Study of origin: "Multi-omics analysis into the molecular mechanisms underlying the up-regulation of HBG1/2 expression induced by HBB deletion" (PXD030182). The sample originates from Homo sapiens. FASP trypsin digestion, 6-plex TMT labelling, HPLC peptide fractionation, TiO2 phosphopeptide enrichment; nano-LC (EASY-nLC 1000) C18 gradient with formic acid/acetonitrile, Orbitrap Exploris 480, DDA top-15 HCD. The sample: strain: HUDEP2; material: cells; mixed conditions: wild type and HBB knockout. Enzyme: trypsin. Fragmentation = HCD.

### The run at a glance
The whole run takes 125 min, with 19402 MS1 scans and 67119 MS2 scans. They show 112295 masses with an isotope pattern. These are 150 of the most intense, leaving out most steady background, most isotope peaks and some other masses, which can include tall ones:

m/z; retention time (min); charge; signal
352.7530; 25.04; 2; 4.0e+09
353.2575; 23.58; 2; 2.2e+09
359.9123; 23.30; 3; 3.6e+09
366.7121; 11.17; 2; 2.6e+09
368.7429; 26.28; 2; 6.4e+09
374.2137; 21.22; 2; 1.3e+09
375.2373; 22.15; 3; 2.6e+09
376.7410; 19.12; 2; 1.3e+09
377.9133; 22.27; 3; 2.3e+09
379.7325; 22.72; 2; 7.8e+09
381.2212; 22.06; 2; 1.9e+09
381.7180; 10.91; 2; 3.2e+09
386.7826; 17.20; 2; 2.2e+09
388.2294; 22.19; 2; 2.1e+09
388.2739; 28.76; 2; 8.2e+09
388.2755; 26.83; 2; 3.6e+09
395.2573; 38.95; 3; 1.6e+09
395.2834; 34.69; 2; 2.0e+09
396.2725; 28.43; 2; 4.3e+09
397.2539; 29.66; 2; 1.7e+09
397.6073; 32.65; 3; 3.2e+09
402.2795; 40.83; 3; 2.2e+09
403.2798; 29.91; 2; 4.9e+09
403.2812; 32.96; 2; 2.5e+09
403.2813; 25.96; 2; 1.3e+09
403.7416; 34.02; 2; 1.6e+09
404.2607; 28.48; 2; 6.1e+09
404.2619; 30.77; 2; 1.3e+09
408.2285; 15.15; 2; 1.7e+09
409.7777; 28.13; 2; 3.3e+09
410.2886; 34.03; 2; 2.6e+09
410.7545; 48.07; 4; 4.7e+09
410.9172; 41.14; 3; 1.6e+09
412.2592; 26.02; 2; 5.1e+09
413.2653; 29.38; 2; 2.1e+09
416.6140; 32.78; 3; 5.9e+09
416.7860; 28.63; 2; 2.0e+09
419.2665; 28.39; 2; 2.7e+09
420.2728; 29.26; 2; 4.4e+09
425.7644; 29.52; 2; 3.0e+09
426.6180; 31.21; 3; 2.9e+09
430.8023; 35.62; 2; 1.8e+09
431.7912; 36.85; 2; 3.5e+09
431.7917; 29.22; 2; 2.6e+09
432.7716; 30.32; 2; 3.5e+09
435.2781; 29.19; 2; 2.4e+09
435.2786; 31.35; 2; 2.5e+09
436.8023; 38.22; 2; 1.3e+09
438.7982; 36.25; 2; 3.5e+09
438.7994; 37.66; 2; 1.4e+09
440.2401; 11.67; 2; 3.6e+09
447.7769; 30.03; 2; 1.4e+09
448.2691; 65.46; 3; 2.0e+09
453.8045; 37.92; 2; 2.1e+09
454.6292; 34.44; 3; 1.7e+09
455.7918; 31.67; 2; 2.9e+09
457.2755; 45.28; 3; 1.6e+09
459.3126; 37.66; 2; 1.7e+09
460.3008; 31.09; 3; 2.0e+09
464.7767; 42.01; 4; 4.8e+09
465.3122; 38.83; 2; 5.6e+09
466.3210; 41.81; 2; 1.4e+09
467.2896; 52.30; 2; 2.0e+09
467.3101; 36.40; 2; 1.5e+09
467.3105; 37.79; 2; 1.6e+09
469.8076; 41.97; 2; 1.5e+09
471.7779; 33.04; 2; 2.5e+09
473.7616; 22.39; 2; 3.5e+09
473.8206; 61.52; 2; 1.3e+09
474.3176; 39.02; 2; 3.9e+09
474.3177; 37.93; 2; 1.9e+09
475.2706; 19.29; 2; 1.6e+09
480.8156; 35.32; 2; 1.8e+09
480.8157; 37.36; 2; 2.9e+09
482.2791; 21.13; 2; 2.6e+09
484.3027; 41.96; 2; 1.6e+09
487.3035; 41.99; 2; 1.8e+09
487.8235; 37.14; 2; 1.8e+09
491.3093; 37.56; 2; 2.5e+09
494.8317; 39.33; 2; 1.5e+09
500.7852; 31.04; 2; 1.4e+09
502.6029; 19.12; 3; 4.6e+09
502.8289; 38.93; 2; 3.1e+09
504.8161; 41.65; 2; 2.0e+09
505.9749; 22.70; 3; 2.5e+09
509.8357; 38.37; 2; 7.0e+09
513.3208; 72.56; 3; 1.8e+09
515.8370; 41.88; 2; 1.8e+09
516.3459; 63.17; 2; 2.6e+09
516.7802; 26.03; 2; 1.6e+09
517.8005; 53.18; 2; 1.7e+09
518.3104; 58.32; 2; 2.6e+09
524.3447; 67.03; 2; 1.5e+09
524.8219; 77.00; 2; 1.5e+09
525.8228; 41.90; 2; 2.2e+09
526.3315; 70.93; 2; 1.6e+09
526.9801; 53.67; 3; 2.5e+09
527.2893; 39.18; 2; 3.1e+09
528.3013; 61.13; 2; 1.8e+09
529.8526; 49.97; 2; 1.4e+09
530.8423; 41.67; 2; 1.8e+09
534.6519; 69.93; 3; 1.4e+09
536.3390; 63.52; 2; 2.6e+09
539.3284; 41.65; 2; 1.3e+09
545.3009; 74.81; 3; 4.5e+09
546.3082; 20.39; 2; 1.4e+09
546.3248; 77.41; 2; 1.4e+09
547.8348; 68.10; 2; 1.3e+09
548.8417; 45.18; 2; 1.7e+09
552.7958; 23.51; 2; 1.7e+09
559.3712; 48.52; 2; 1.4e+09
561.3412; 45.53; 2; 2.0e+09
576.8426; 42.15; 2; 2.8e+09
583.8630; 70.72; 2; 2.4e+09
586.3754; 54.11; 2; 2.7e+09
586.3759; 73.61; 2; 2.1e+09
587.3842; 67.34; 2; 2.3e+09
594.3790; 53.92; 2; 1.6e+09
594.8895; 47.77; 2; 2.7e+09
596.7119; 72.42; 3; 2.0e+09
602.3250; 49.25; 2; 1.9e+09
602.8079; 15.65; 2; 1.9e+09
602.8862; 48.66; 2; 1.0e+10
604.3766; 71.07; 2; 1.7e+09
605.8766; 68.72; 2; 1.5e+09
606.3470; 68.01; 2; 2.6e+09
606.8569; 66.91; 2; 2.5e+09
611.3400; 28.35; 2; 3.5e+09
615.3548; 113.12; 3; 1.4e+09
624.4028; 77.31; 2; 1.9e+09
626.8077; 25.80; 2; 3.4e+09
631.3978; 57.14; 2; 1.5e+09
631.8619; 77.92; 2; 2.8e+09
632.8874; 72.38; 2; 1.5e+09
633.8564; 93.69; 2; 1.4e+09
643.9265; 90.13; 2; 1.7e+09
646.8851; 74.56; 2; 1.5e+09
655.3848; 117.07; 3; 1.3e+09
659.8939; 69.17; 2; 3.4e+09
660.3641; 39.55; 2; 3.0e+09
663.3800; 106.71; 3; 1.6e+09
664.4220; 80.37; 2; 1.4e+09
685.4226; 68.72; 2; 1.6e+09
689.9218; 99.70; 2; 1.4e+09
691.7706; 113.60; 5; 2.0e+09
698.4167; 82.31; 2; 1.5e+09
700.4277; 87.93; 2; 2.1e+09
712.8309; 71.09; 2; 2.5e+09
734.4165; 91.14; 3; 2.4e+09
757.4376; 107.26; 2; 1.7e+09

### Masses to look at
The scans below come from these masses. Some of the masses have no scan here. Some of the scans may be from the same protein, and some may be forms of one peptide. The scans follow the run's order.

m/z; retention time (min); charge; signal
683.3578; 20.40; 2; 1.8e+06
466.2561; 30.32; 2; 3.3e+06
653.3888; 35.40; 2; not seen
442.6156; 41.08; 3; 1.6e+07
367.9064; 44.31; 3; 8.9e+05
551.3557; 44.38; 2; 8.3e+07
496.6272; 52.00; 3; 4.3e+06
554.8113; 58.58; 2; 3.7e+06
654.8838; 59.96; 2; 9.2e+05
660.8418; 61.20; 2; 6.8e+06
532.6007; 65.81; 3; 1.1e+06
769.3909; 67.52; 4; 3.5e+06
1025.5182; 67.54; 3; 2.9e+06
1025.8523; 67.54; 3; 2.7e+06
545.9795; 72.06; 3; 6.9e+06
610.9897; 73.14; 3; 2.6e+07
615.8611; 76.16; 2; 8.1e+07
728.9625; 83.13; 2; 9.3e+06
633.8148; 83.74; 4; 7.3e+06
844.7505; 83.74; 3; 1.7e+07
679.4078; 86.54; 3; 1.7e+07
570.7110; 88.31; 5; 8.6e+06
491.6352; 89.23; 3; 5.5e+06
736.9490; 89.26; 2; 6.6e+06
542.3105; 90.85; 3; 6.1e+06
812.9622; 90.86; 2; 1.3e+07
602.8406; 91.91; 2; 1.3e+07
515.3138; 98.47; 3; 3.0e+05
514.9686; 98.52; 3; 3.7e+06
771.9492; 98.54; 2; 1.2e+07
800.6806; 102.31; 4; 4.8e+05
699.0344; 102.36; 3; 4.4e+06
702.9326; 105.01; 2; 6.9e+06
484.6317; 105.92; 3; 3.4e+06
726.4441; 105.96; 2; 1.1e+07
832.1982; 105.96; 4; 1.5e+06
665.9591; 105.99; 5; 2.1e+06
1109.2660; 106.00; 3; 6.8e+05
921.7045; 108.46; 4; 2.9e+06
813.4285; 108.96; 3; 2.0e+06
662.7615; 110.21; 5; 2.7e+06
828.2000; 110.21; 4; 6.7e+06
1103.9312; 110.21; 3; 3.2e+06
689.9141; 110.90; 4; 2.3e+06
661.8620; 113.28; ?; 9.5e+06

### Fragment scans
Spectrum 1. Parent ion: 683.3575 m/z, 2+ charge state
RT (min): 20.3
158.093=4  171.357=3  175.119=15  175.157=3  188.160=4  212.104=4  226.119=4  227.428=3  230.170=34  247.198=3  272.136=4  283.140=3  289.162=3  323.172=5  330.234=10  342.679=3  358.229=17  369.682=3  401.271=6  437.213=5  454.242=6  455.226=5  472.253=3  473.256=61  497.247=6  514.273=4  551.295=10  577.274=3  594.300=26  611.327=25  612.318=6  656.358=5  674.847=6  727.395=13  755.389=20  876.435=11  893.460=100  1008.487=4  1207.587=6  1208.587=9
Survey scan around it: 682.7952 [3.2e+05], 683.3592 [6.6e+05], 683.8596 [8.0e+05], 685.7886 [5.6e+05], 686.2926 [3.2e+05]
Sequences that fit:
1. [TMT6plex]-QDPNAPPQNR [0.99]
Peak identities: 158.09 is y1-NH3, 175.12 is y1, 212.10 is internal PN, 226.12 is internal PQ, 230.17 is whole tag, 272.14 is y2-NH3, 283.14 is internal PNA, 289.16 is y2, 323.17 is internal PPQ, 330.23 is a1, 358.23 is b1, 437.21 is internal PPQN, 473.26 is b2, 497.25 is y4-NH3, 514.27 is y4, 594.30 is y5-NH3, 611.33 is y5, 674.85 is precursor-NH3++, 727.40 is a5, 755.39 is b5, 876.44 is y8-NH3, 893.46 is y8, 1008.49 is y9

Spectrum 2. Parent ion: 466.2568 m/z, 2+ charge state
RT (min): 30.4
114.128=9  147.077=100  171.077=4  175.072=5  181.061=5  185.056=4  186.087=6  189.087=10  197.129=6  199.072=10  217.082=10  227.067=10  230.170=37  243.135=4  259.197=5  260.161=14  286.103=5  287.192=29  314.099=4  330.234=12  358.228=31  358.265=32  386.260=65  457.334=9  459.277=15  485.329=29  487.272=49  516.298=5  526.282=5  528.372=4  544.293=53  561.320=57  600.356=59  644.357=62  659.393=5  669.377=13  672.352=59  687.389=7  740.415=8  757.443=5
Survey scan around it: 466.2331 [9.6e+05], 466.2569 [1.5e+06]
Sequences that fit:
1. [TMT6plex]-GAEGQLQ [0.99]
Peak identities: 147.08 is y1, 186.09 is internal GQ, 230.17 is whole tag, 243.14 is y2-NH3, 259.20 is a1, 260.16 is y2, 287.19 is b1, 330.23 is a2, 358.23 is b2, 459.28 is a3, 487.27 is b3, 516.30 is a4, 526.28 is b4-H2O, 544.29 is b4, 644.36 is a5, 672.35 is b5

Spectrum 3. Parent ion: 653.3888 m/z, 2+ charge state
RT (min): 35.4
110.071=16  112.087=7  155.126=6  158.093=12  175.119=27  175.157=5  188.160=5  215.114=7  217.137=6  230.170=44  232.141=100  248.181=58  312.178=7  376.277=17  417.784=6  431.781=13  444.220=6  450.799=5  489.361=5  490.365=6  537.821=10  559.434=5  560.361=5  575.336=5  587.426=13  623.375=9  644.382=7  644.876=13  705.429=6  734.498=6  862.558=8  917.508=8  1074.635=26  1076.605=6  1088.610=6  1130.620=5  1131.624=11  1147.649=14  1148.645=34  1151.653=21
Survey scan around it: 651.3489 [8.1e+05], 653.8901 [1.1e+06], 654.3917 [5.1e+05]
Sequences that fit:
1. [TMT6plex]-K[TMT6plex]FQPDGR [0.95]
Peak identities: 112.09 is imm. R-NH3, 158.09 is y1-NH3, 175.12 is y1, 215.11 is y2-NH3, 230.17 is whole tag, 232.14 is y2, 444.22 is y4, 537.82 is b5++, 559.43 is a1, 587.43 is b1, 644.38 is precursor-H2O++, 644.88 is precursor-NH3++, 734.50 is b2, 862.56 is b3, 1074.64 is b5

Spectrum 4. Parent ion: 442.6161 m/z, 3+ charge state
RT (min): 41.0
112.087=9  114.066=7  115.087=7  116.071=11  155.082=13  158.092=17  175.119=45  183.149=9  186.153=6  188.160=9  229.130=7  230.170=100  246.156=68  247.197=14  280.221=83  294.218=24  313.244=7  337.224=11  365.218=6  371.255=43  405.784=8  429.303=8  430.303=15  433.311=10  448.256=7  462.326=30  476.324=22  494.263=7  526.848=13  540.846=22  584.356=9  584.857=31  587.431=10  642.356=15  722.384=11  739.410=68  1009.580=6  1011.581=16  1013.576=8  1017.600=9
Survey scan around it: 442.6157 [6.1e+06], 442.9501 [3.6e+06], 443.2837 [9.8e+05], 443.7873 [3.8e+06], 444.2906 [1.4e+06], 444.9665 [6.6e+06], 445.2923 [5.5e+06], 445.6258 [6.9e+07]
Sequences that fit:
1. [TMT6plex]-K[TMT6plex]PGPLEAR [0.99]
Peak identities: 112.09 is imm. R-NH3, 155.08 is internal PG, 158.09 is y1-NH3, 175.12 is y1, 229.13 is y2-NH3, 230.17 is whole tag, 246.16 is y2, 294.22 is b1++, 365.22 is internal PGPL, 371.26 is b3++, 476.32 is b5++, 494.26 is internal PGPLE, 540.85 is b6++, 587.43 is b1, 642.36 is y6, 722.38 is y7-NH3, 739.41 is y7

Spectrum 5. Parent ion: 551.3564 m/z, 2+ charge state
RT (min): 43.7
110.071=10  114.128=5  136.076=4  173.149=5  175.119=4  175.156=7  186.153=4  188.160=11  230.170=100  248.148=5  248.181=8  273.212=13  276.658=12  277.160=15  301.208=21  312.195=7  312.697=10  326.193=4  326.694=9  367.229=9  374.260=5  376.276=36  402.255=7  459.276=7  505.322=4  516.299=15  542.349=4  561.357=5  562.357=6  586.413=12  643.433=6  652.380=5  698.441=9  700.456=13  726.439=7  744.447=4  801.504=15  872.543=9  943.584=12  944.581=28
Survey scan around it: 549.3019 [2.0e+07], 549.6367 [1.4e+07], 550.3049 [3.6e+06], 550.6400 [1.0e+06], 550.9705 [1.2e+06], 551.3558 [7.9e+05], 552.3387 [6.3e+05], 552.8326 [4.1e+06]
Sequences that fit:
1. [TMT6plex]-ATGGPLK[TMT6plex] [0.99]
Peak identities: 230.17 is whole tag, 273.21 is a1, 301.21 is b1, 374.26 is a2, 376.28 is y1, 402.26 is b2, 459.28 is b3, 516.30 is b4, 542.35 is precursor-H2O++, 586.41 is y3, 643.43 is y4, 698.44 is a6, 700.46 is y5, 726.44 is b6, 801.50 is y6

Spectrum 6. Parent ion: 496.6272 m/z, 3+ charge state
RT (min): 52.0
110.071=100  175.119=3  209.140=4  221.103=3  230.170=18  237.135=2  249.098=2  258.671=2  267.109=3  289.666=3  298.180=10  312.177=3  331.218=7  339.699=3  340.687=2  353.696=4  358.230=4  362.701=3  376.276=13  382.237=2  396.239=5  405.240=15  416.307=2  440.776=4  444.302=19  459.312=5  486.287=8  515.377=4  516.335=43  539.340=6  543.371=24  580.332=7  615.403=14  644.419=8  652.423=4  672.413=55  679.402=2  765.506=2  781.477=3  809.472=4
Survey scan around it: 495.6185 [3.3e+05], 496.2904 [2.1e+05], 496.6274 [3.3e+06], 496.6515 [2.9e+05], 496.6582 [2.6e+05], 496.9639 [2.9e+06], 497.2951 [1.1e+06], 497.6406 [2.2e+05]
Sequences that fit:
1. [TMT6plex]-TLVEHVGM[Oxidation]K[TMT6plex] [0.99]
Peak identities: 110.07 is imm. H, 209.14 is internal HV-CO, 230.17 is whole tag, 237.14 is internal HV, 249.10 is internal EH-H2O, 267.11 is internal EH, 331.22 is b1, 376.28 is y1, 396.24 is b5-H2O++, 405.24 is b5++, 416.31 is a2, 444.30 is b2, 459.31 is y2-CH4SO, 515.38 is a3, 516.34 is y3-CH4SO, 543.37 is b3, 580.33 is y3, 615.40 is y4-CH4SO, 644.42 is a4, 672.41 is b4, 679.40 is y4, 781.48 is a5, 809.47 is b5

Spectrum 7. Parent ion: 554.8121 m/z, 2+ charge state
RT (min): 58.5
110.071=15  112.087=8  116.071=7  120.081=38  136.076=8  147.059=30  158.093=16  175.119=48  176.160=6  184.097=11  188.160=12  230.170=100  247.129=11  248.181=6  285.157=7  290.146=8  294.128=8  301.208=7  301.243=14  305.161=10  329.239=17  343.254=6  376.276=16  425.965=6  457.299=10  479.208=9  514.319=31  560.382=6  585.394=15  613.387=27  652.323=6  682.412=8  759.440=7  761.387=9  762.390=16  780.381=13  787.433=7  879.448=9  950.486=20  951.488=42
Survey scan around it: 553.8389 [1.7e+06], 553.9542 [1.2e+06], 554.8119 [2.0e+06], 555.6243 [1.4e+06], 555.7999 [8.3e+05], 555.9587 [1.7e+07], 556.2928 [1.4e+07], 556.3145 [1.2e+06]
Sequences that fit:
1. [+229.1629]-VQGVC[+71.0371]FR [0.90]
Peak identities: 112.09 is imm. R-NH3, 120.08 is imm. F, 158.09 is y1-NH3, 175.12 is y1, 230.17 is whole tag, 285.16 is internal QGV, 301.24 is a1, 305.16 is y2-NH3, 329.24 is b1, 457.30 is b2, 479.21 is y3-NH3, 514.32 is b3, 585.39 is a4, 613.39 is b4, 652.32 is y5, 759.44 is a5, 780.38 is y6, 787.43 is b5

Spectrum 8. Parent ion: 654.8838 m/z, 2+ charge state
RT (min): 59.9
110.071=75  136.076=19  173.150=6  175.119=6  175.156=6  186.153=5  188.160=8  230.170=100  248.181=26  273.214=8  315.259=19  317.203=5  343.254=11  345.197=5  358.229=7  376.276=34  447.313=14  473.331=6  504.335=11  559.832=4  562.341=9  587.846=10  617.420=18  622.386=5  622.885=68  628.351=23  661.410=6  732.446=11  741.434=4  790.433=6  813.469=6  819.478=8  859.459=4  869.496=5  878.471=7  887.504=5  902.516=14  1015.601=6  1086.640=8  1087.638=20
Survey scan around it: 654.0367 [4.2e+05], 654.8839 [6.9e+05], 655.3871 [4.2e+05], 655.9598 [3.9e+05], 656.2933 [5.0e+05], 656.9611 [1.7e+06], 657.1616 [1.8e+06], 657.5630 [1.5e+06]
Sequences that fit:
1. [TMT6plex]-LM[Oxidation]SDLQK[TMT6plex] [0.95]
Peak identities: 230.17 is whole tag, 315.26 is a1, 343.25 is b1, 376.28 is y1, 504.34 is y2, 617.42 is y3, 622.89 is precursor-CH4SO++, 628.35 is b4-CH4SO, 732.45 is y4, 741.43 is b5-CH4SO, 819.48 is y5, 869.50 is b6-CH4SO, 902.52 is y6-CH4SO

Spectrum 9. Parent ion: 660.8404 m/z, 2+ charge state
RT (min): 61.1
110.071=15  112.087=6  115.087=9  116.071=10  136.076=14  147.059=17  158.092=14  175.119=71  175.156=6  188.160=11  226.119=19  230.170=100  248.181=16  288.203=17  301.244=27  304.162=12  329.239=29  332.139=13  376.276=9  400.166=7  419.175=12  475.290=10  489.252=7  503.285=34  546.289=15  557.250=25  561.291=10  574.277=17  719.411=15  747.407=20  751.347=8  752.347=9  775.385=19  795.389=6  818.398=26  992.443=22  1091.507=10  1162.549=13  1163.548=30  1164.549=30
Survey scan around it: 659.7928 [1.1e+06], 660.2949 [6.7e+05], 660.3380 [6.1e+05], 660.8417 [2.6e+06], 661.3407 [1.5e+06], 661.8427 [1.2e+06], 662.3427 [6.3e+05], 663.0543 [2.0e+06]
Sequences that fit:
1. [+229.1629]-VC[+71.0371]PFPQC[+71.0371]R [0.90]
Peak identities: 112.09 is imm. R-NH3, 158.09 is y1-NH3, 175.12 is y1, 226.12 is internal PQ, 230.17 is whole tag, 301.24 is a1, 329.24 is b1, 332.14 is y2-NH3, 400.17 is internal PQC[+71.0371], 419.18 is internal C[+71.0371]PF, 475.29 is a2, 503.29 is b2, 557.25 is y4-NH3, 574.28 is y4, 719.41 is a4, 747.41 is b4, 818.40 is y6, 992.44 is y7

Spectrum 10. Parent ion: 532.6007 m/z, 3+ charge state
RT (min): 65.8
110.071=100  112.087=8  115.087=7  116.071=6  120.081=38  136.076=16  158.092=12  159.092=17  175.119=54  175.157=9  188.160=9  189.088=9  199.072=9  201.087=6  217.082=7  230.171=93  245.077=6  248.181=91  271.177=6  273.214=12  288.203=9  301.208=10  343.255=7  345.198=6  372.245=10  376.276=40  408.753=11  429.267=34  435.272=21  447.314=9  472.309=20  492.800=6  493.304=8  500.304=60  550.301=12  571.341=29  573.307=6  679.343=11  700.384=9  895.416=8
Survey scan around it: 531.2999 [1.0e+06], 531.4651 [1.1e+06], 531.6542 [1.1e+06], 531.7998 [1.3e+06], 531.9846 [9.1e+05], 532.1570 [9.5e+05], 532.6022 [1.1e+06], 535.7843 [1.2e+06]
Sequences that fit:
1. [TMT6plex]-AAGAAESEEDFLR as its M+1 isotope [0.90]
Peak identities: 112.09 is imm. R-NH3, 120.08 is imm. F, 158.09 is y1-NH3, 175.12 is y1, 230.17 is whole tag, 271.18 is y2-NH3, 273.21 is a1, 288.20 is y2, 301.21 is b1, 372.25 is b2, 429.27 is b3, 435.27 is y3, 472.31 is a4, 500.30 is b4, 550.30 is y4, 571.34 is b5, 679.34 is y5, 700.38 is b6, 895.42 is y7

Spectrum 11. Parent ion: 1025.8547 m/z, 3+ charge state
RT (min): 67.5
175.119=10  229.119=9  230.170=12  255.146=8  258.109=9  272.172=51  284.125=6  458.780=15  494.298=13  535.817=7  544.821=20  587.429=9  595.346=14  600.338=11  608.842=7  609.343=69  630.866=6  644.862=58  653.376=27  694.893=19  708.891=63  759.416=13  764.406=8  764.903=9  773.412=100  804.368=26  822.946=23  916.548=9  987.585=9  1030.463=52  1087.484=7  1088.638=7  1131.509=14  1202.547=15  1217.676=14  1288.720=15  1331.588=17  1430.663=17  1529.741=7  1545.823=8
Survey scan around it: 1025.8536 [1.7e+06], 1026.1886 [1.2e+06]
Sequences that fit:
1. [+229.1629]-K[+229.1629]AEEATEAQEVVEATPEGAC[+71.0371]TEPR as its M+1 isotope [0.90]
Peak identities: 175.12 is y1, 229.12 is internal EV, 230.17 is whole tag, 255.15 is y2-NH3, 258.11 is internal QE, 272.17 is y2, 284.13 is internal PEG, 458.78 is b4++, 494.30 is b5++, 535.82 is b6-H2O++, 544.82 is b6++, 587.43 is b1, 600.34 is b7-H2O++, 609.34 is b7++, 644.86 is b8++, 708.89 is b9++, 764.41 is b10-H2O++, 764.90 is b10-NH3++, 773.41 is b10++, 804.37 is y7, 822.95 is b11++, 916.55 is b4, 987.59 is b5, 1030.46 is y9, 1088.64 is b6, 1131.51 is y10, 1202.55 is y11, 1217.68 is b7, 1288.72 is b8, 1331.59 is y12, 1430.66 is y13, 1529.74 is y14, 1545.82 is b10

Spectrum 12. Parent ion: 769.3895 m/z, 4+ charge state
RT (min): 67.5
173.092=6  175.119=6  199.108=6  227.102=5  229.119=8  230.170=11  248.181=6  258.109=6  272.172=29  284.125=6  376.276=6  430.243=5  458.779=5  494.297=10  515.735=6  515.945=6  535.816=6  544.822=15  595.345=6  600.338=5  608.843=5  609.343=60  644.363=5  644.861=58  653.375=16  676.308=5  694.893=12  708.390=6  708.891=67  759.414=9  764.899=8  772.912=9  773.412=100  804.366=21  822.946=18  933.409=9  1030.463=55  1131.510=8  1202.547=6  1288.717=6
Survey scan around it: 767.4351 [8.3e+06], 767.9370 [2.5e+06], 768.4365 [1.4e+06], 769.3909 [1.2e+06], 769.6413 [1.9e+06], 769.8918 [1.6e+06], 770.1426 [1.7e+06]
Sequences that fit:
1. [+229.1629]-K[+229.1629]AEEATEAQEVVEATPEGAC[+71.0371]TEPR [0.90]
Peak identities: 173.09 is internal AT, 175.12 is y1, 199.11 is internal TP, 227.10 is internal PE, 229.12 is internal EV, 230.17 is whole tag, 258.11 is internal QE, 272.17 is y2, 284.13 is internal PEG, 458.78 is b4++, 494.30 is b5++, 515.74 is y9++, 535.82 is b6-H2O++, 544.82 is b6++, 600.34 is b7-H2O++, 609.34 is b7++, 644.86 is b8++, 676.31 is y5, 708.89 is b9++, 773.41 is b10++, 804.37 is y7, 822.95 is b11++, 933.41 is y8, 1030.46 is y9, 1131.51 is y10, 1202.55 is y11, 1288.72 is b8

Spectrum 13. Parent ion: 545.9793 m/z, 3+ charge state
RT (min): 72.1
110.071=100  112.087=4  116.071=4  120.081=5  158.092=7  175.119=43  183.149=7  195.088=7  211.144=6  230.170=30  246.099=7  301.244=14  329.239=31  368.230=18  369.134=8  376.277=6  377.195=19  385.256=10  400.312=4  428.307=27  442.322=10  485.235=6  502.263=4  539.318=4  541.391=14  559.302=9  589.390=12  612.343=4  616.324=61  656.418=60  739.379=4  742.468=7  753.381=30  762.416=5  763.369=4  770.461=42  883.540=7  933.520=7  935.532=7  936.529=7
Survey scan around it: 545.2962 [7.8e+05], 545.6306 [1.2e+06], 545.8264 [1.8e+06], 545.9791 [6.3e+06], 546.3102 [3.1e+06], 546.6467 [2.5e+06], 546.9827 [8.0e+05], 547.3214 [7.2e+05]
Sequences that fit:
1. [+229.1629]-VVLDNIHGC[+71.0371]PLR [0.90]
Peak identities: 110.07 is imm. H, 112.09 is imm. R-NH3, 158.09 is y1-NH3, 175.12 is y1, 183.15 is internal PL-CO, 195.09 is internal HG, 211.14 is internal PL, 230.17 is whole tag, 301.24 is a1, 329.24 is b1, 368.23 is y3-NH3, 369.13 is internal HGC[+71.0371], 377.20 is y6++, 385.26 is y3, 400.31 is a2, 428.31 is b2, 539.32 is b8++, 541.39 is b3, 559.30 is y4, 616.32 is y5, 656.42 is b4, 742.47 is a5, 753.38 is y6, 770.46 is b5, 883.54 is b6

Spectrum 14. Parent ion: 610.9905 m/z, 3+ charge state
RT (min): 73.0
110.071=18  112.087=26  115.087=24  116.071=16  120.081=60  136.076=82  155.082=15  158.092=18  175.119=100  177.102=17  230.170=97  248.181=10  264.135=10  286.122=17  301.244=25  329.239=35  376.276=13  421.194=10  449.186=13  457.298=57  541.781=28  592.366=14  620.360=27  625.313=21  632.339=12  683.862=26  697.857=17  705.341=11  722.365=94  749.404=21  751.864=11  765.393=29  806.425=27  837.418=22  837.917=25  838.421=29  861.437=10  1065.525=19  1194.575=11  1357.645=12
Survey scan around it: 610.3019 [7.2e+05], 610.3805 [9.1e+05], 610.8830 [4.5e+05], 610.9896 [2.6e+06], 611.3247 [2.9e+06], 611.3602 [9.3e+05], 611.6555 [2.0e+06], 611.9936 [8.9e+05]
Sequences that fit:
1. [TMT6plex]-VQYEGFRPGMYVR [0.99]
Peak identities: 112.09 is imm. R-NH3, 120.08 is imm. F, 136.08 is imm. Y, 155.08 is internal PG, 158.09 is y1-NH3, 175.12 is y1, 230.17 is whole tag, 286.12 is internal PGM, 301.24 is a1, 329.24 is b1, 449.19 is internal PGMY, 457.30 is b2, 541.78 is y9++, 592.37 is a3, 620.36 is b3, 625.31 is y5, 632.34 is b9++, 697.86 is b10++, 705.34 is y6-NH3, 722.37 is y6, 749.40 is b4, 751.86 is y12++, 806.43 is b5, 861.44 is y7-NH3, 1065.53 is y9-NH3, 1194.58 is y10-NH3, 1357.65 is y11-NH3

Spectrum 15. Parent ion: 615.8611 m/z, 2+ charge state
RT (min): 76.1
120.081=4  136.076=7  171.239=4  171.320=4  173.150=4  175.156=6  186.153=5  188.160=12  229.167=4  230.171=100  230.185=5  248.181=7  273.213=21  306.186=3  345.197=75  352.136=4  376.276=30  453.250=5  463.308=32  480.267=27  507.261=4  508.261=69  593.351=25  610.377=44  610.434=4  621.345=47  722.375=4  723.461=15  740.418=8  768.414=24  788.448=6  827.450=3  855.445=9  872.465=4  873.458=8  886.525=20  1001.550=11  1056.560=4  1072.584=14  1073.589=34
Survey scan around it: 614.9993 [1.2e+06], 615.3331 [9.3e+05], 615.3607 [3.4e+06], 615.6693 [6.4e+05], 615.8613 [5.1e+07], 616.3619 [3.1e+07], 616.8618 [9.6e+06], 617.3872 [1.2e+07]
Sequences that fit: no reliable match

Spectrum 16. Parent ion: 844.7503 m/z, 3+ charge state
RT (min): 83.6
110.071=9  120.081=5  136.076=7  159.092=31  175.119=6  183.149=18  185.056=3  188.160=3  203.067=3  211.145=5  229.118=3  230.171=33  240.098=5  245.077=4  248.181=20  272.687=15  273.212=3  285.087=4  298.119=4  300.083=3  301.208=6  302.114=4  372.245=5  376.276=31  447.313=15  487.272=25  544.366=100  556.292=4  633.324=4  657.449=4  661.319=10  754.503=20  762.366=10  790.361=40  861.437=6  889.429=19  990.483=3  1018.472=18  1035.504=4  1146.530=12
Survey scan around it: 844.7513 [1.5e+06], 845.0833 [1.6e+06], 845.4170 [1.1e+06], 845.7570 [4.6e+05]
Sequences that fit:
1. [+229.1629]-AADC[+71.0371]EVEQWDSDEPIPAK[+229.1629] [0.90]
Peak identities: 159.09 is imm. W, 183.15 is internal PI-CO, 185.06 is internal DS-H2O, 203.07 is internal DS, 211.15 is internal PI, 229.12 is internal EV, 230.17 is whole tag, 245.08 is internal DE, 272.69 is y3++, 273.21 is a1, 301.21 is b1, 302.11 is internal WD, 372.25 is b2, 376.28 is y1, 447.31 is y2, 487.27 is b3, 544.37 is y3, 633.32 is a4, 657.45 is y4, 661.32 is b4, 754.50 is y5, 762.37 is a5, 790.36 is b5, 861.44 is a6, 889.43 is b6, 990.48 is a7, 1018.47 is b7, 1146.53 is b8

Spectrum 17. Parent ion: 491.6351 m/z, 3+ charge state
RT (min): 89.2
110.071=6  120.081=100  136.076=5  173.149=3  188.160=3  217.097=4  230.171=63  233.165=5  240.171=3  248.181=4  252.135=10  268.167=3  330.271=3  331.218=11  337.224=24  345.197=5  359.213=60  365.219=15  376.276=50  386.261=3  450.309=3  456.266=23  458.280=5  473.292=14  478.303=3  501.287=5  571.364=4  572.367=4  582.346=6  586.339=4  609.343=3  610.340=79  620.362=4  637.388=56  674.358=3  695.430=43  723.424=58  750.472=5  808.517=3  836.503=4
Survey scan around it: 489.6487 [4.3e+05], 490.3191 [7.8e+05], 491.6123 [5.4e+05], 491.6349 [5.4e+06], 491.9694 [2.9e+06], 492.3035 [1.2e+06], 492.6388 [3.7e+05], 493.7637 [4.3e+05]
Sequences that fit:
1. [TMT6plex]-EPPGLIFNK[TMT6plex] [0.99]
Peak identities: 120.08 is imm. F, 230.17 is whole tag, 252.14 is internal PPG, 268.17 is internal PGL, 331.22 is a1, 359.21 is b1, 365.22 is internal PPGL, 376.28 is y1, 456.27 is b2, 473.29 is y2-NH3, 478.30 is internal PPGLI, 582.35 is a4, 610.34 is b4, 620.36 is y3-NH3, 637.39 is y3, 695.43 is a5, 723.42 is b5, 750.47 is y4, 808.52 is a6, 836.50 is b6

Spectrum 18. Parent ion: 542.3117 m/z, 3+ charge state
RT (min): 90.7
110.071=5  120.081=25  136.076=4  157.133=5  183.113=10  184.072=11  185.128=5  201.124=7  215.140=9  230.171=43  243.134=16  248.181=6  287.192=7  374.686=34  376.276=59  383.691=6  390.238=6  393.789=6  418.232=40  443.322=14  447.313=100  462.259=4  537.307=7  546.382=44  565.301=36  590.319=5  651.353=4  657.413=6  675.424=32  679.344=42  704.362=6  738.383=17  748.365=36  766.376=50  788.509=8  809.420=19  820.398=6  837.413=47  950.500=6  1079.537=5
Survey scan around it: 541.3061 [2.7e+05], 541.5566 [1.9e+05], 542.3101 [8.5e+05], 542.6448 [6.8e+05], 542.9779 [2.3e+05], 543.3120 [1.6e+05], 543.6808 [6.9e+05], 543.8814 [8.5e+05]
Sequences that fit:
1. [TMT6plex]-GMFNSALEVAK[TMT6plex] [0.99]
Peak identities: 120.08 is imm. F, 157.13 is internal AL-CO, 185.13 is internal AL, 215.14 is internal LE-CO, 230.17 is whole tag, 243.13 is internal LE, 287.19 is b1, 376.28 is y1, 390.24 is a2, 418.23 is b2, 447.31 is y2, 537.31 is a3, 546.38 is y3, 565.30 is b3, 651.35 is a4, 657.41 is y4-H2O, 675.42 is y4, 679.34 is b4, 738.38 is a5, 748.37 is b5-H2O, 766.38 is b5, 788.51 is y5, 809.42 is a6, 837.41 is b6, 950.50 is b7, 1079.54 is b8

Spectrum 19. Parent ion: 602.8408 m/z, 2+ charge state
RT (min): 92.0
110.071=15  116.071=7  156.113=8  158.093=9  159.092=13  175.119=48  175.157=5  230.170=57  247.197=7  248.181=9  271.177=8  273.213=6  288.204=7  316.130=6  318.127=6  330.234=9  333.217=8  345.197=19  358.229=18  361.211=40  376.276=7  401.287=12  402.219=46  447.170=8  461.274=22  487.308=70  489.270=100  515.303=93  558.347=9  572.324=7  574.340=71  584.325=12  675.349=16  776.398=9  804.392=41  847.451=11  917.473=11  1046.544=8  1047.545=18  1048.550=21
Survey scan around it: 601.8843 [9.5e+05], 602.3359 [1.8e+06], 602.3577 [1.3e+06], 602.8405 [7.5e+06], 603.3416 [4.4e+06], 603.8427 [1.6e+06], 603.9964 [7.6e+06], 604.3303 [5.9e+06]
Sequences that fit:
1. [TMT6plex]-QMWEILR [0.99]
Peak identities: 158.09 is y1-NH3, 159.09 is imm. W, 175.12 is y1, 230.17 is whole tag, 271.18 is y2-NH3, 288.20 is y2, 330.23 is a1, 358.23 is b1, 401.29 is y3, 447.17 is internal MWE, 461.27 is a2, 489.27 is b2, 675.35 is b3, 776.40 is a4, 804.39 is b4, 847.45 is y6, 917.47 is b5

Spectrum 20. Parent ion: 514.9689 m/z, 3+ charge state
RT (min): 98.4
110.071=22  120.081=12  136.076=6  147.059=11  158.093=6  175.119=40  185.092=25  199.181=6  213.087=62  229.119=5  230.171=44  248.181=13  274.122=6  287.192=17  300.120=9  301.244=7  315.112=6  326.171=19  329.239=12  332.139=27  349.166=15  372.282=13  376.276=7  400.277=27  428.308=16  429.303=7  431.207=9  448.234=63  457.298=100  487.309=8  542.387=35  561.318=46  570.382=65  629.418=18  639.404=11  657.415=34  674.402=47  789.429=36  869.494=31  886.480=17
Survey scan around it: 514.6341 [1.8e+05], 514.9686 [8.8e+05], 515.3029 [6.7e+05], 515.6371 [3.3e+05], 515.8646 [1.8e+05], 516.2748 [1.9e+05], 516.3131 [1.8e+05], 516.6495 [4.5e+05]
Sequences that fit:
1. [+229.1629]-GLGLSPDLIVC[+71.0371]R [0.90]
Peak identities: 158.09 is y1-NH3, 175.12 is y1, 185.09 is internal SP, 213.09 is internal PD, 229.12 is internal DL, 230.17 is whole tag, 274.12 is internal VC[+71.0371], 287.19 is b1, 300.12 is internal SPD, 326.17 is internal PDL, 332.14 is y2-NH3, 349.17 is y2, 372.28 is a2, 400.28 is b2, 429.30 is a3, 431.21 is y3-NH3, 448.23 is y3, 457.30 is b3, 542.39 is a4, 561.32 is y4, 570.38 is b4, 629.42 is a5, 639.40 is b5-H2O, 657.42 is b5, 674.40 is y5, 789.43 is y6, 869.49 is b7, 886.48 is y7

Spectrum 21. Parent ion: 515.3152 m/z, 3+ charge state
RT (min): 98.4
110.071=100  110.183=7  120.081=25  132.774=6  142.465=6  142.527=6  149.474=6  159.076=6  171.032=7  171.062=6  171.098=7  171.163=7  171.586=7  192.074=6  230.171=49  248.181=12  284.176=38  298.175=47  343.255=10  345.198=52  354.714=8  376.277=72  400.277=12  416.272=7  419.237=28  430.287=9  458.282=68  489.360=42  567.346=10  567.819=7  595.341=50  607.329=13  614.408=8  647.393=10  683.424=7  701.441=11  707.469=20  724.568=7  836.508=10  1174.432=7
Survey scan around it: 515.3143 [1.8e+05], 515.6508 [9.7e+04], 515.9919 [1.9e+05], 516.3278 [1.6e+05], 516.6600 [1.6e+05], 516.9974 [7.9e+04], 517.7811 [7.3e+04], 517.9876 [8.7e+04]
Sequences that fit:
1. [TMT6plex]-DLHLEAFLK[TMT6plex] [0.99]
Peak identities: 110.07 is imm. H, 120.08 is imm. F, 230.17 is whole tag, 298.18 is b3++, 345.20 is b1, 354.71 is b4++, 376.28 is y1, 419.24 is b5++, 430.29 is a2, 458.28 is b2, 489.36 is y2, 567.35 is a3, 595.34 is b3, 707.47 is y4, 836.51 is y5

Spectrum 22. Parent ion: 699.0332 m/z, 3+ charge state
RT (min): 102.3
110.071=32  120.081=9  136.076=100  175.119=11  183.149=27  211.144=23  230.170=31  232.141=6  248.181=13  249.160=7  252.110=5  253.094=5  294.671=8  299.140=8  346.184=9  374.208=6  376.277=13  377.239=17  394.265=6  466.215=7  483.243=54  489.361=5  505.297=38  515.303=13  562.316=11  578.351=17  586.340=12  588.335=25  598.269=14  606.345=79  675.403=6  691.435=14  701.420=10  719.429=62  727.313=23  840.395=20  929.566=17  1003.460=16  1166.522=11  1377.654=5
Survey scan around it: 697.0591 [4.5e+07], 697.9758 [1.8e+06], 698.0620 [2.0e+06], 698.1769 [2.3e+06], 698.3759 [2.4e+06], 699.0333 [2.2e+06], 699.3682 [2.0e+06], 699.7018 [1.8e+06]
Sequences that fit:
1. [TMT6plex]-FQTIPLYYIEDHNGR [0.99]
Peak identities: 110.07 is imm. H, 120.08 is imm. F, 136.08 is imm. Y, 175.12 is y1, 183.15 is internal IP-CO, 211.14 is internal IP, 230.17 is whole tag, 232.14 is y2, 252.11 is internal HN, 253.09 is internal DH, 346.18 is y3, 374.21 is internal PLY, 377.24 is b1, 466.22 is y4-NH3, 483.24 is y4, 505.30 is b2, 578.35 is a3, 588.34 is b3-H2O, 598.27 is y5, 606.35 is b3, 691.44 is a4, 701.42 is b4-H2O, 719.43 is b4, 727.31 is y6, 840.40 is y7, 929.57 is b6, 1003.46 is y8, 1166.52 is y9

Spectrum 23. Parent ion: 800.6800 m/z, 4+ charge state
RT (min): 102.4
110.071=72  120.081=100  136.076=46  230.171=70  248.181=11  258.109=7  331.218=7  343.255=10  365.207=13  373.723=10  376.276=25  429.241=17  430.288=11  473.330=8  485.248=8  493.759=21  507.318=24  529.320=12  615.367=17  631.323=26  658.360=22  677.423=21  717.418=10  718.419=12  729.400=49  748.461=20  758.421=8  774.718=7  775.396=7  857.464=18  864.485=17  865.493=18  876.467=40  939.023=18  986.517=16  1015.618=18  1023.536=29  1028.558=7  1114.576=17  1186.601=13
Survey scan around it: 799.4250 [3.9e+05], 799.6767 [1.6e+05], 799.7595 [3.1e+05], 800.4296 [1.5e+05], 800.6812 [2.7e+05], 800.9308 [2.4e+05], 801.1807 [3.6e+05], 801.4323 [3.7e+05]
Sequences that fit:
1. [+229.1629]-LGEEAFFYHSNC[+71.0371]K[+229.1629]EPGIAGLMK[+229.1629] [0.90]
Peak identities: 110.07 is imm. H, 120.08 is imm. F, 136.08 is imm. Y, 230.17 is whole tag, 343.26 is b1, 376.28 is y1, 507.32 is y2, 529.32 is b3, 658.36 is b4, 677.42 is y4, 729.40 is b5, 748.46 is y5, 775.40 is internal NC[+71.0371]K[+229.1629]E, 876.47 is b6, 939.02 is y13++, 1015.62 is y8, 1023.54 is b7, 1186.60 is b8

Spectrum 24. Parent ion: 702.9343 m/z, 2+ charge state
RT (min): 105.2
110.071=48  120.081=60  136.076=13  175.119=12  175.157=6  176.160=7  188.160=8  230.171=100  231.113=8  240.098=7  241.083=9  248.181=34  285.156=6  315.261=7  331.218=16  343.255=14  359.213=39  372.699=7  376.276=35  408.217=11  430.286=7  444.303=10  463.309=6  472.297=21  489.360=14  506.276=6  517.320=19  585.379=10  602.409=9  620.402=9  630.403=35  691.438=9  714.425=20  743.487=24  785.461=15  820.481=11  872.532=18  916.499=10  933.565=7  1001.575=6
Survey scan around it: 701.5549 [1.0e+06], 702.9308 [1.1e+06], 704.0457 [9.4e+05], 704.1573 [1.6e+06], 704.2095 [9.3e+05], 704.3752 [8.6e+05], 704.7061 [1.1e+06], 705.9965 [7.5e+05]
Sequences that fit:
1. [TMT6plex]-EIIEAMLK[TMT6plex] [0.99]
Peak identities: 230.17 is whole tag, 331.22 is a1, 359.21 is b1, 376.28 is y1, 444.30 is a2, 472.30 is b2, 489.36 is y2, 585.38 is b3, 620.40 is y3, 691.44 is y4, 714.43 is b4, 785.46 is b5, 820.48 is y5, 916.50 is b6, 933.57 is y6

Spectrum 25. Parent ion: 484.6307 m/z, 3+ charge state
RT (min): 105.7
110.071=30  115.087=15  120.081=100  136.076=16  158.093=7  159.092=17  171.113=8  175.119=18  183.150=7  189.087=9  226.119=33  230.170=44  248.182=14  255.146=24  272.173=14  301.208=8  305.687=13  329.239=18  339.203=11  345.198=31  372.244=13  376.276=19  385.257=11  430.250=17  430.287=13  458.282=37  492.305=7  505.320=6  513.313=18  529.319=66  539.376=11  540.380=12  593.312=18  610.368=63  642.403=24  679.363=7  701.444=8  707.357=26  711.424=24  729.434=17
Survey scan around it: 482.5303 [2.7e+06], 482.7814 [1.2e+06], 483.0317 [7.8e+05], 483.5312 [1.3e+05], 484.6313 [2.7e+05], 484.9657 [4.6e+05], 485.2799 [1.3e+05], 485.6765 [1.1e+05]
Sequences that fit:
1. [TMT6plex]-DIALSLPQLPR [0.99]
Peak identities: 158.09 is y1-NH3, 175.12 is y1, 226.12 is internal PQ, 230.17 is whole tag, 255.15 is y2-NH3, 272.17 is y2, 305.69 is y5++, 339.20 is internal LPQ, 345.20 is b1, 385.26 is y3, 430.29 is a2, 458.28 is b2, 513.31 is y4, 529.32 is b3, 610.37 is y5, 642.40 is b4, 701.44 is a5, 711.42 is b5-H2O, 729.43 is b5

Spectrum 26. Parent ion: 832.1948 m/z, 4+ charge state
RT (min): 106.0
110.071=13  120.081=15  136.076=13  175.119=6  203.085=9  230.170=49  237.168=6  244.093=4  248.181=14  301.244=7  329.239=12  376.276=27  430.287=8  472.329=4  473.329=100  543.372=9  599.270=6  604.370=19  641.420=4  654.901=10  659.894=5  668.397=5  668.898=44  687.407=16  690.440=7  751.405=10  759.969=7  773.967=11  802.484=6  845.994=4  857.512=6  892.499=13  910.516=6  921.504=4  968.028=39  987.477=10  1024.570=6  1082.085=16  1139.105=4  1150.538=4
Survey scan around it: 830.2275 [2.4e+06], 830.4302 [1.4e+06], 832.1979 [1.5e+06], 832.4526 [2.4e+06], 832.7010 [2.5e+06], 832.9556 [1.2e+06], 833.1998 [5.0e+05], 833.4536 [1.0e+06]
Sequences that fit:
1. [TMT6plex]-VTLFSDSK[TMT6plex]PLGSEDIDNQGLM[Oxidation]MPK[TMT6plex] [0.98]
Peak identities: 120.08 is imm. F, 230.17 is whole tag, 237.17 is y2++, 301.24 is a1, 329.24 is b1, 376.28 is y1, 430.29 is b2, 473.33 is y2, 543.37 is b3, 599.27 is internal PLGSED, 604.37 is y3, 659.89 is b8-H2O++, 668.90 is b8++, 687.41 is y4-CH4SO, 690.44 is b4, 751.41 is y4, 773.97 is b10++, 802.48 is b11++, 845.99 is b12++, 857.51 is y6-CH4SO, 892.50 is b6, 910.52 is b13++, 921.50 is y6, 968.03 is b14++, 1024.57 is b15++, 1082.09 is b16++, 1139.11 is b17++

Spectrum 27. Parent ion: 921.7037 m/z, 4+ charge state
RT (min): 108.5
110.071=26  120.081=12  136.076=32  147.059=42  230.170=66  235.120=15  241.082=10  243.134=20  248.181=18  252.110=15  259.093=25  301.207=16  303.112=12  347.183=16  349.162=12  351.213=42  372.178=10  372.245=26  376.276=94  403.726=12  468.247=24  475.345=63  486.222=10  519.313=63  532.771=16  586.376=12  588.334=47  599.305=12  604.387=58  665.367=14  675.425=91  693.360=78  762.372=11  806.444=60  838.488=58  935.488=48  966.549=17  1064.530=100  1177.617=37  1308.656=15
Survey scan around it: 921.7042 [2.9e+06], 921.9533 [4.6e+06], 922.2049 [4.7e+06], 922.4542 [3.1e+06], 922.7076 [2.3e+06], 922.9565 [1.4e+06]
Sequences that fit:
1. [+229.1629]-AAFC[+71.0371]LEELMMTNPHNHLYC[+71.0371]QQYAEVK[+229.1629] [0.90]
Peak identities: 110.07 is imm. H, 120.08 is imm. F, 136.08 is imm. Y, 230.17 is whole tag, 235.12 is internal PH, 241.08 is internal EE-H2O, 243.13 is internal LE, 252.11 is internal HN, 259.09 is internal EE, 301.21 is b1, 303.11 is internal C[+71.0371]Q, 349.16 is internal NPH, 372.18 is internal LEE, 372.25 is b2, 376.28 is y1, 475.35 is y2, 486.22 is internal PHNH, 519.31 is b3, 586.38 is y3-H2O, 599.31 is y12+++, 604.39 is y3, 665.37 is a4, 675.43 is y4, 693.36 is b4, 762.37 is internal PHNHLY, 806.44 is b5, 838.49 is y5, 935.49 is b6, 966.55 is y6, 1064.53 is b7, 1177.62 is b8, 1308.66 is b9

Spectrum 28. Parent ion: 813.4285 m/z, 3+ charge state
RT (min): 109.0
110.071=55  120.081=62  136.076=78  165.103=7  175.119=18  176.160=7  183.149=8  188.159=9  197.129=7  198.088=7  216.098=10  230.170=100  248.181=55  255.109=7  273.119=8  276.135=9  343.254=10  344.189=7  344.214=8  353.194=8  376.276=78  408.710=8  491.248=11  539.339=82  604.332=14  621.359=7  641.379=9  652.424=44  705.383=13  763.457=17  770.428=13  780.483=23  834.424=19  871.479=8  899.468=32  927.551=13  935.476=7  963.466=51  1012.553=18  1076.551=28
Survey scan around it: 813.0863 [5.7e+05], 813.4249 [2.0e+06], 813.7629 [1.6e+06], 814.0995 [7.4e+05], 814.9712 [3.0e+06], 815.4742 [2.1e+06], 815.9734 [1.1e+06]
Sequences that fit:
1. [TMT6plex]-NM[Oxidation]LTEELYGNTFQLYK[TMT6plex] [0.99]
Peak identities: 120.08 is imm. F, 136.08 is imm. Y, 198.09 is internal NT-H2O, 216.10 is internal NT, 230.17 is whole tag, 255.11 is internal GNT-H2O, 273.12 is internal GNT, 276.14 is internal FQ, 344.21 is b1, 376.28 is y1, 491.25 is b2, 539.34 is y2, 604.33 is b3, 641.38 is b4-CH4SO, 652.42 is y3, 705.38 is b4, 763.46 is y4-NH3, 770.43 is b5-CH4SO, 780.48 is y4, 834.42 is b5, 899.47 is b6-CH4SO, 927.55 is y5, 935.48 is a6, 963.47 is b6, 1012.55 is b7-CH4SO, 1076.55 is b7

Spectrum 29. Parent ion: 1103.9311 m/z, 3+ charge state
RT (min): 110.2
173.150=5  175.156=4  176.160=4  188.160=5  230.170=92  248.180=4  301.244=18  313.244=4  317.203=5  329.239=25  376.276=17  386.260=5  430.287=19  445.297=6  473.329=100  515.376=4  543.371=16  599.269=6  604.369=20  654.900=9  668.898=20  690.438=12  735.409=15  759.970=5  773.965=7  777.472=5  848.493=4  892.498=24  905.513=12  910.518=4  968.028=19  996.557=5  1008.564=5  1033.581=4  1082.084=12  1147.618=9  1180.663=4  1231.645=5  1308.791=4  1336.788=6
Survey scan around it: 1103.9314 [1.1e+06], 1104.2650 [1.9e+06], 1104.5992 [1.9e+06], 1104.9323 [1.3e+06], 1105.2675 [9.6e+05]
Relative to scan 26, the neutral mass is about 15.98 Da lighter. Shared peaks include scan 26's b8++, b10++, b13++, b14++, b16++, y1, y2 and y3. Shifted by that mass: scan 26's y4 to 735.41, y6 to 905.51.
Sequences that fit:
1. [TMT6plex]-VTLFSDSK[TMT6plex]PLGSEDIDNQGLMMPK[TMT6plex] [0.99]
Peak identities: 230.17 is whole tag, 301.24 is a1, 329.24 is b1, 376.28 is y1, 430.29 is b2, 445.30 is internal SK[TMT6plex], 473.33 is y2, 515.38 is a3, 543.37 is b3, 599.27 is internal PLGSED, 604.37 is y3, 668.90 is b8++, 690.44 is b4, 735.41 is y4, 773.97 is b10++, 777.47 is b5, 848.49 is y5, 892.50 is b6, 905.51 is y6, 910.52 is b13++, 968.03 is b14++, 1033.58 is y7, 1082.08 is b16++, 1147.62 is y8, 1231.65 is b19++, 1308.79 is a8, 1336.79 is b8

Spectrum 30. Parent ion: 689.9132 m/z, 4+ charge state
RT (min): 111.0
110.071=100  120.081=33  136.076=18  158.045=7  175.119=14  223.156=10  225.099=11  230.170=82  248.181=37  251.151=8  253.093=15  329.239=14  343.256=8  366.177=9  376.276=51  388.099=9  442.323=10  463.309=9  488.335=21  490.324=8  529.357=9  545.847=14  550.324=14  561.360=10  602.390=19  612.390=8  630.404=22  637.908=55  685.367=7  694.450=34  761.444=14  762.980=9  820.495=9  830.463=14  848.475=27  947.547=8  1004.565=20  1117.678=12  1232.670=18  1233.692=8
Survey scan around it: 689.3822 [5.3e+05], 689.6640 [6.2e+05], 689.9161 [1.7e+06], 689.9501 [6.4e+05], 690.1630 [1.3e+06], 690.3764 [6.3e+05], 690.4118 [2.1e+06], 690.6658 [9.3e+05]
Sequences that fit:
1. [TMT6plex]-VISTMSVGIDHLALDEIK[TMT6plex]K[TMT6plex] [0.99]
Peak identities: 110.07 is imm. H, 223.16 is internal HL-CO, 225.10 is internal DH-CO, 230.17 is whole tag, 251.15 is internal HL, 253.09 is internal DH, 329.24 is b1, 366.18 is internal IDH, 376.28 is y1, 442.32 is b2, 488.34 is y4++, 529.36 is b3, 545.85 is y5++, 602.39 is y6++, 612.39 is b4-H2O, 630.40 is b4, 637.91 is y7++, 685.37 is b11++, 694.45 is y8++, 761.44 is b5, 762.98 is y9++, 820.50 is y10++, 830.46 is b6-H2O, 848.48 is b6, 947.55 is b7, 1004.57 is b8, 1232.67 is b10

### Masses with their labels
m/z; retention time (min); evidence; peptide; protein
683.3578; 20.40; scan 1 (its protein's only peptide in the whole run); [TMT6plex]-QDPNAPPQNR; TAF5 (rests on one peptide)
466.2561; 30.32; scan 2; [TMT6plex]-GAEGQLQ; BMS1
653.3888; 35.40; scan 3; [TMT6plex]-K[TMT6plex]FQPDGR; PUM3
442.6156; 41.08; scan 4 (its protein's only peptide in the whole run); [TMT6plex]-K[TMT6plex]PGPLEAR; PPP1R18 (rests on one peptide)
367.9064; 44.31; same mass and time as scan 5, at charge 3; [TMT6plex]-ATGGPLK[TMT6plex]; THYN1
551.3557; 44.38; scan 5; [TMT6plex]-ATGGPLK[TMT6plex]; THYN1
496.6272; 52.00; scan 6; [TMT6plex]-TLVEHVGM[Oxidation]K[TMT6plex]; PUM3
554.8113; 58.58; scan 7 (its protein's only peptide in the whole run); [+229.1629]-VQGVC[+71.0371]FR; ACYP2 (rests on one peptide)
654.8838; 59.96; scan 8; [TMT6plex]-LM[Oxidation]SDLQK[TMT6plex]; PUM3
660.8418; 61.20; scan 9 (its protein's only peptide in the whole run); [+229.1629]-VC[+71.0371]PFPQC[+71.0371]R; ZFPM1 (rests on one peptide)
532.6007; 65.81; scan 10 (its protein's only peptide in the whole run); [TMT6plex]-AAGAAESEEDFLR as its M+1 isotope; TPGS1 (rests on one peptide)
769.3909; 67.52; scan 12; [+229.1629]-K[+229.1629]AEEATEAQEVVEATPEGAC[+71.0371]TEPR; SURF6
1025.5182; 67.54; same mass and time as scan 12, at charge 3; [+229.1629]-K[+229.1629]AEEATEAQEVVEATPEGAC[+71.0371]TEPR; SURF6
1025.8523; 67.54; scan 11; [+229.1629]-K[+229.1629]AEEATEAQEVVEATPEGAC[+71.0371]TEPR as its M+1 isotope; SURF6
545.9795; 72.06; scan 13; [+229.1629]-VVLDNIHGC[+71.0371]PLR; FASTKD2
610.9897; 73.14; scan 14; [TMT6plex]-VQYEGFRPGMYVR; BMS1
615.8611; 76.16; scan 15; not assigned; -
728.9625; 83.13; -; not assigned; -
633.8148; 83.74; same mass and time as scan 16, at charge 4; [+229.1629]-AADC[+71.0371]EVEQWDSDEPIPAK[+229.1629]; GRHPR
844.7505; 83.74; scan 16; [+229.1629]-AADC[+71.0371]EVEQWDSDEPIPAK[+229.1629]; GRHPR
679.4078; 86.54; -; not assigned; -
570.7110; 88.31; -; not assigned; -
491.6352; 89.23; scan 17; [TMT6plex]-EPPGLIFNK[TMT6plex]; SURF6
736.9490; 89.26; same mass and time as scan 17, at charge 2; [TMT6plex]-EPPGLIFNK[TMT6plex]; SURF6
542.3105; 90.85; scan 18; [TMT6plex]-GMFNSALEVAK[TMT6plex]; BMS1
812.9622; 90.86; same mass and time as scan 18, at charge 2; [TMT6plex]-GMFNSALEVAK[TMT6plex]; BMS1
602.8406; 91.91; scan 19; [TMT6plex]-QMWEILR; PUM3
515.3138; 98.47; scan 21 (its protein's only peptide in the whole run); [TMT6plex]-DLHLEAFLK[TMT6plex]; ARHGEF37 (rests on one peptide)
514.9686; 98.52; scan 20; [+229.1629]-GLGLSPDLIVC[+71.0371]R; CTPS2
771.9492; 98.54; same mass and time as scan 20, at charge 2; [+229.1629]-GLGLSPDLIVC[+71.0371]R; CTPS2
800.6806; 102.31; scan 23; [+229.1629]-LGEEAFFYHSNC[+71.0371]K[+229.1629]EPGIAGLMK[+229.1629]; THYN1
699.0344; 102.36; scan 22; [TMT6plex]-FQTIPLYYIEDHNGR; BMS1
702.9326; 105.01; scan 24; [TMT6plex]-EIIEAMLK[TMT6plex]; SCARB2
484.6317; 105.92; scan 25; [TMT6plex]-DIALSLPQLPR; FASTKD2
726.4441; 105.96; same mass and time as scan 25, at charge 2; [TMT6plex]-DIALSLPQLPR; FASTKD2
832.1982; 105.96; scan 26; [TMT6plex]-VTLFSDSK[TMT6plex]PLGSEDIDNQGLM[Oxidation]MPK[TMT6plex]; BMS1
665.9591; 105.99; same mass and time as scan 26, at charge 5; [TMT6plex]-VTLFSDSK[TMT6plex]PLGSEDIDNQGLM[Oxidation]MPK[TMT6plex]; BMS1
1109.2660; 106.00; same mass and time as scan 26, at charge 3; [TMT6plex]-VTLFSDSK[TMT6plex]PLGSEDIDNQGLM[Oxidation]MPK[TMT6plex]; BMS1
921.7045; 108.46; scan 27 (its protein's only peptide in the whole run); [+229.1629]-AAFC[+71.0371]LEELMMTNPHNHLYC[+71.0371]QQYAEVK[+229.1629]; EMC2 (rests on one peptide)
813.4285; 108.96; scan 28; [TMT6plex]-NM[Oxidation]LTEELYGNTFQLYK[TMT6plex]; PUM3
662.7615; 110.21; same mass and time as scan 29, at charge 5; [TMT6plex]-VTLFSDSK[TMT6plex]PLGSEDIDNQGLMMPK[TMT6plex]; BMS1
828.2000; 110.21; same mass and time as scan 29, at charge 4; [TMT6plex]-VTLFSDSK[TMT6plex]PLGSEDIDNQGLMMPK[TMT6plex]; BMS1
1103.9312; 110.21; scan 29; [TMT6plex]-VTLFSDSK[TMT6plex]PLGSEDIDNQGLMMPK[TMT6plex]; BMS1
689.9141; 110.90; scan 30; [TMT6plex]-VISTMSVGIDHLALDEIK[TMT6plex]K[TMT6plex]; GRHPR
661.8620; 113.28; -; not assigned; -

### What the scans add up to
- Scans 2, 14, 18, 22, 26 and 29: 5 peptides of Ribosome biogenesis protein BMS1 homolog (BMS1, Q14692). These scans cover residues 392-415, 875-887, 951-965, 1045-1055 and 1276-1282 of its 1282 residues.
- Scans 3, 6, 8, 19 and 28: 5 peptides of Pumilio homolog 3 (PUM3, Q15397). These scans cover residues 93-99, 140-146, 158-164, 269-284 and 580-588 of its 648 residues.
- Scans 5 and 23: 2 peptides of Thymocyte nuclear protein 1 (THYN1, Q9P016). These scans cover residues 107-128 and 187-193 of its 225 residues.
- Scans 11, 12 and 17: 2 peptides of Surfeit locus protein 6 (SURF6, O75683). These scans cover residues 170-202 of its 361 residues.
- Scans 13 and 25: 2 peptides of FAST kinase domain-containing protein 2, mitochondrial (FASTKD2, Q9NYY8). These scans cover residues 369-380 and 557-567 of its 710 residues.
- Scans 16 and 30: 2 peptides of Glyoxylate reductase/hydroxypyruvate reductase (GRHPR, Q9UBQ7). These scans cover residues 26-43 and 77-95 of its 328 residues.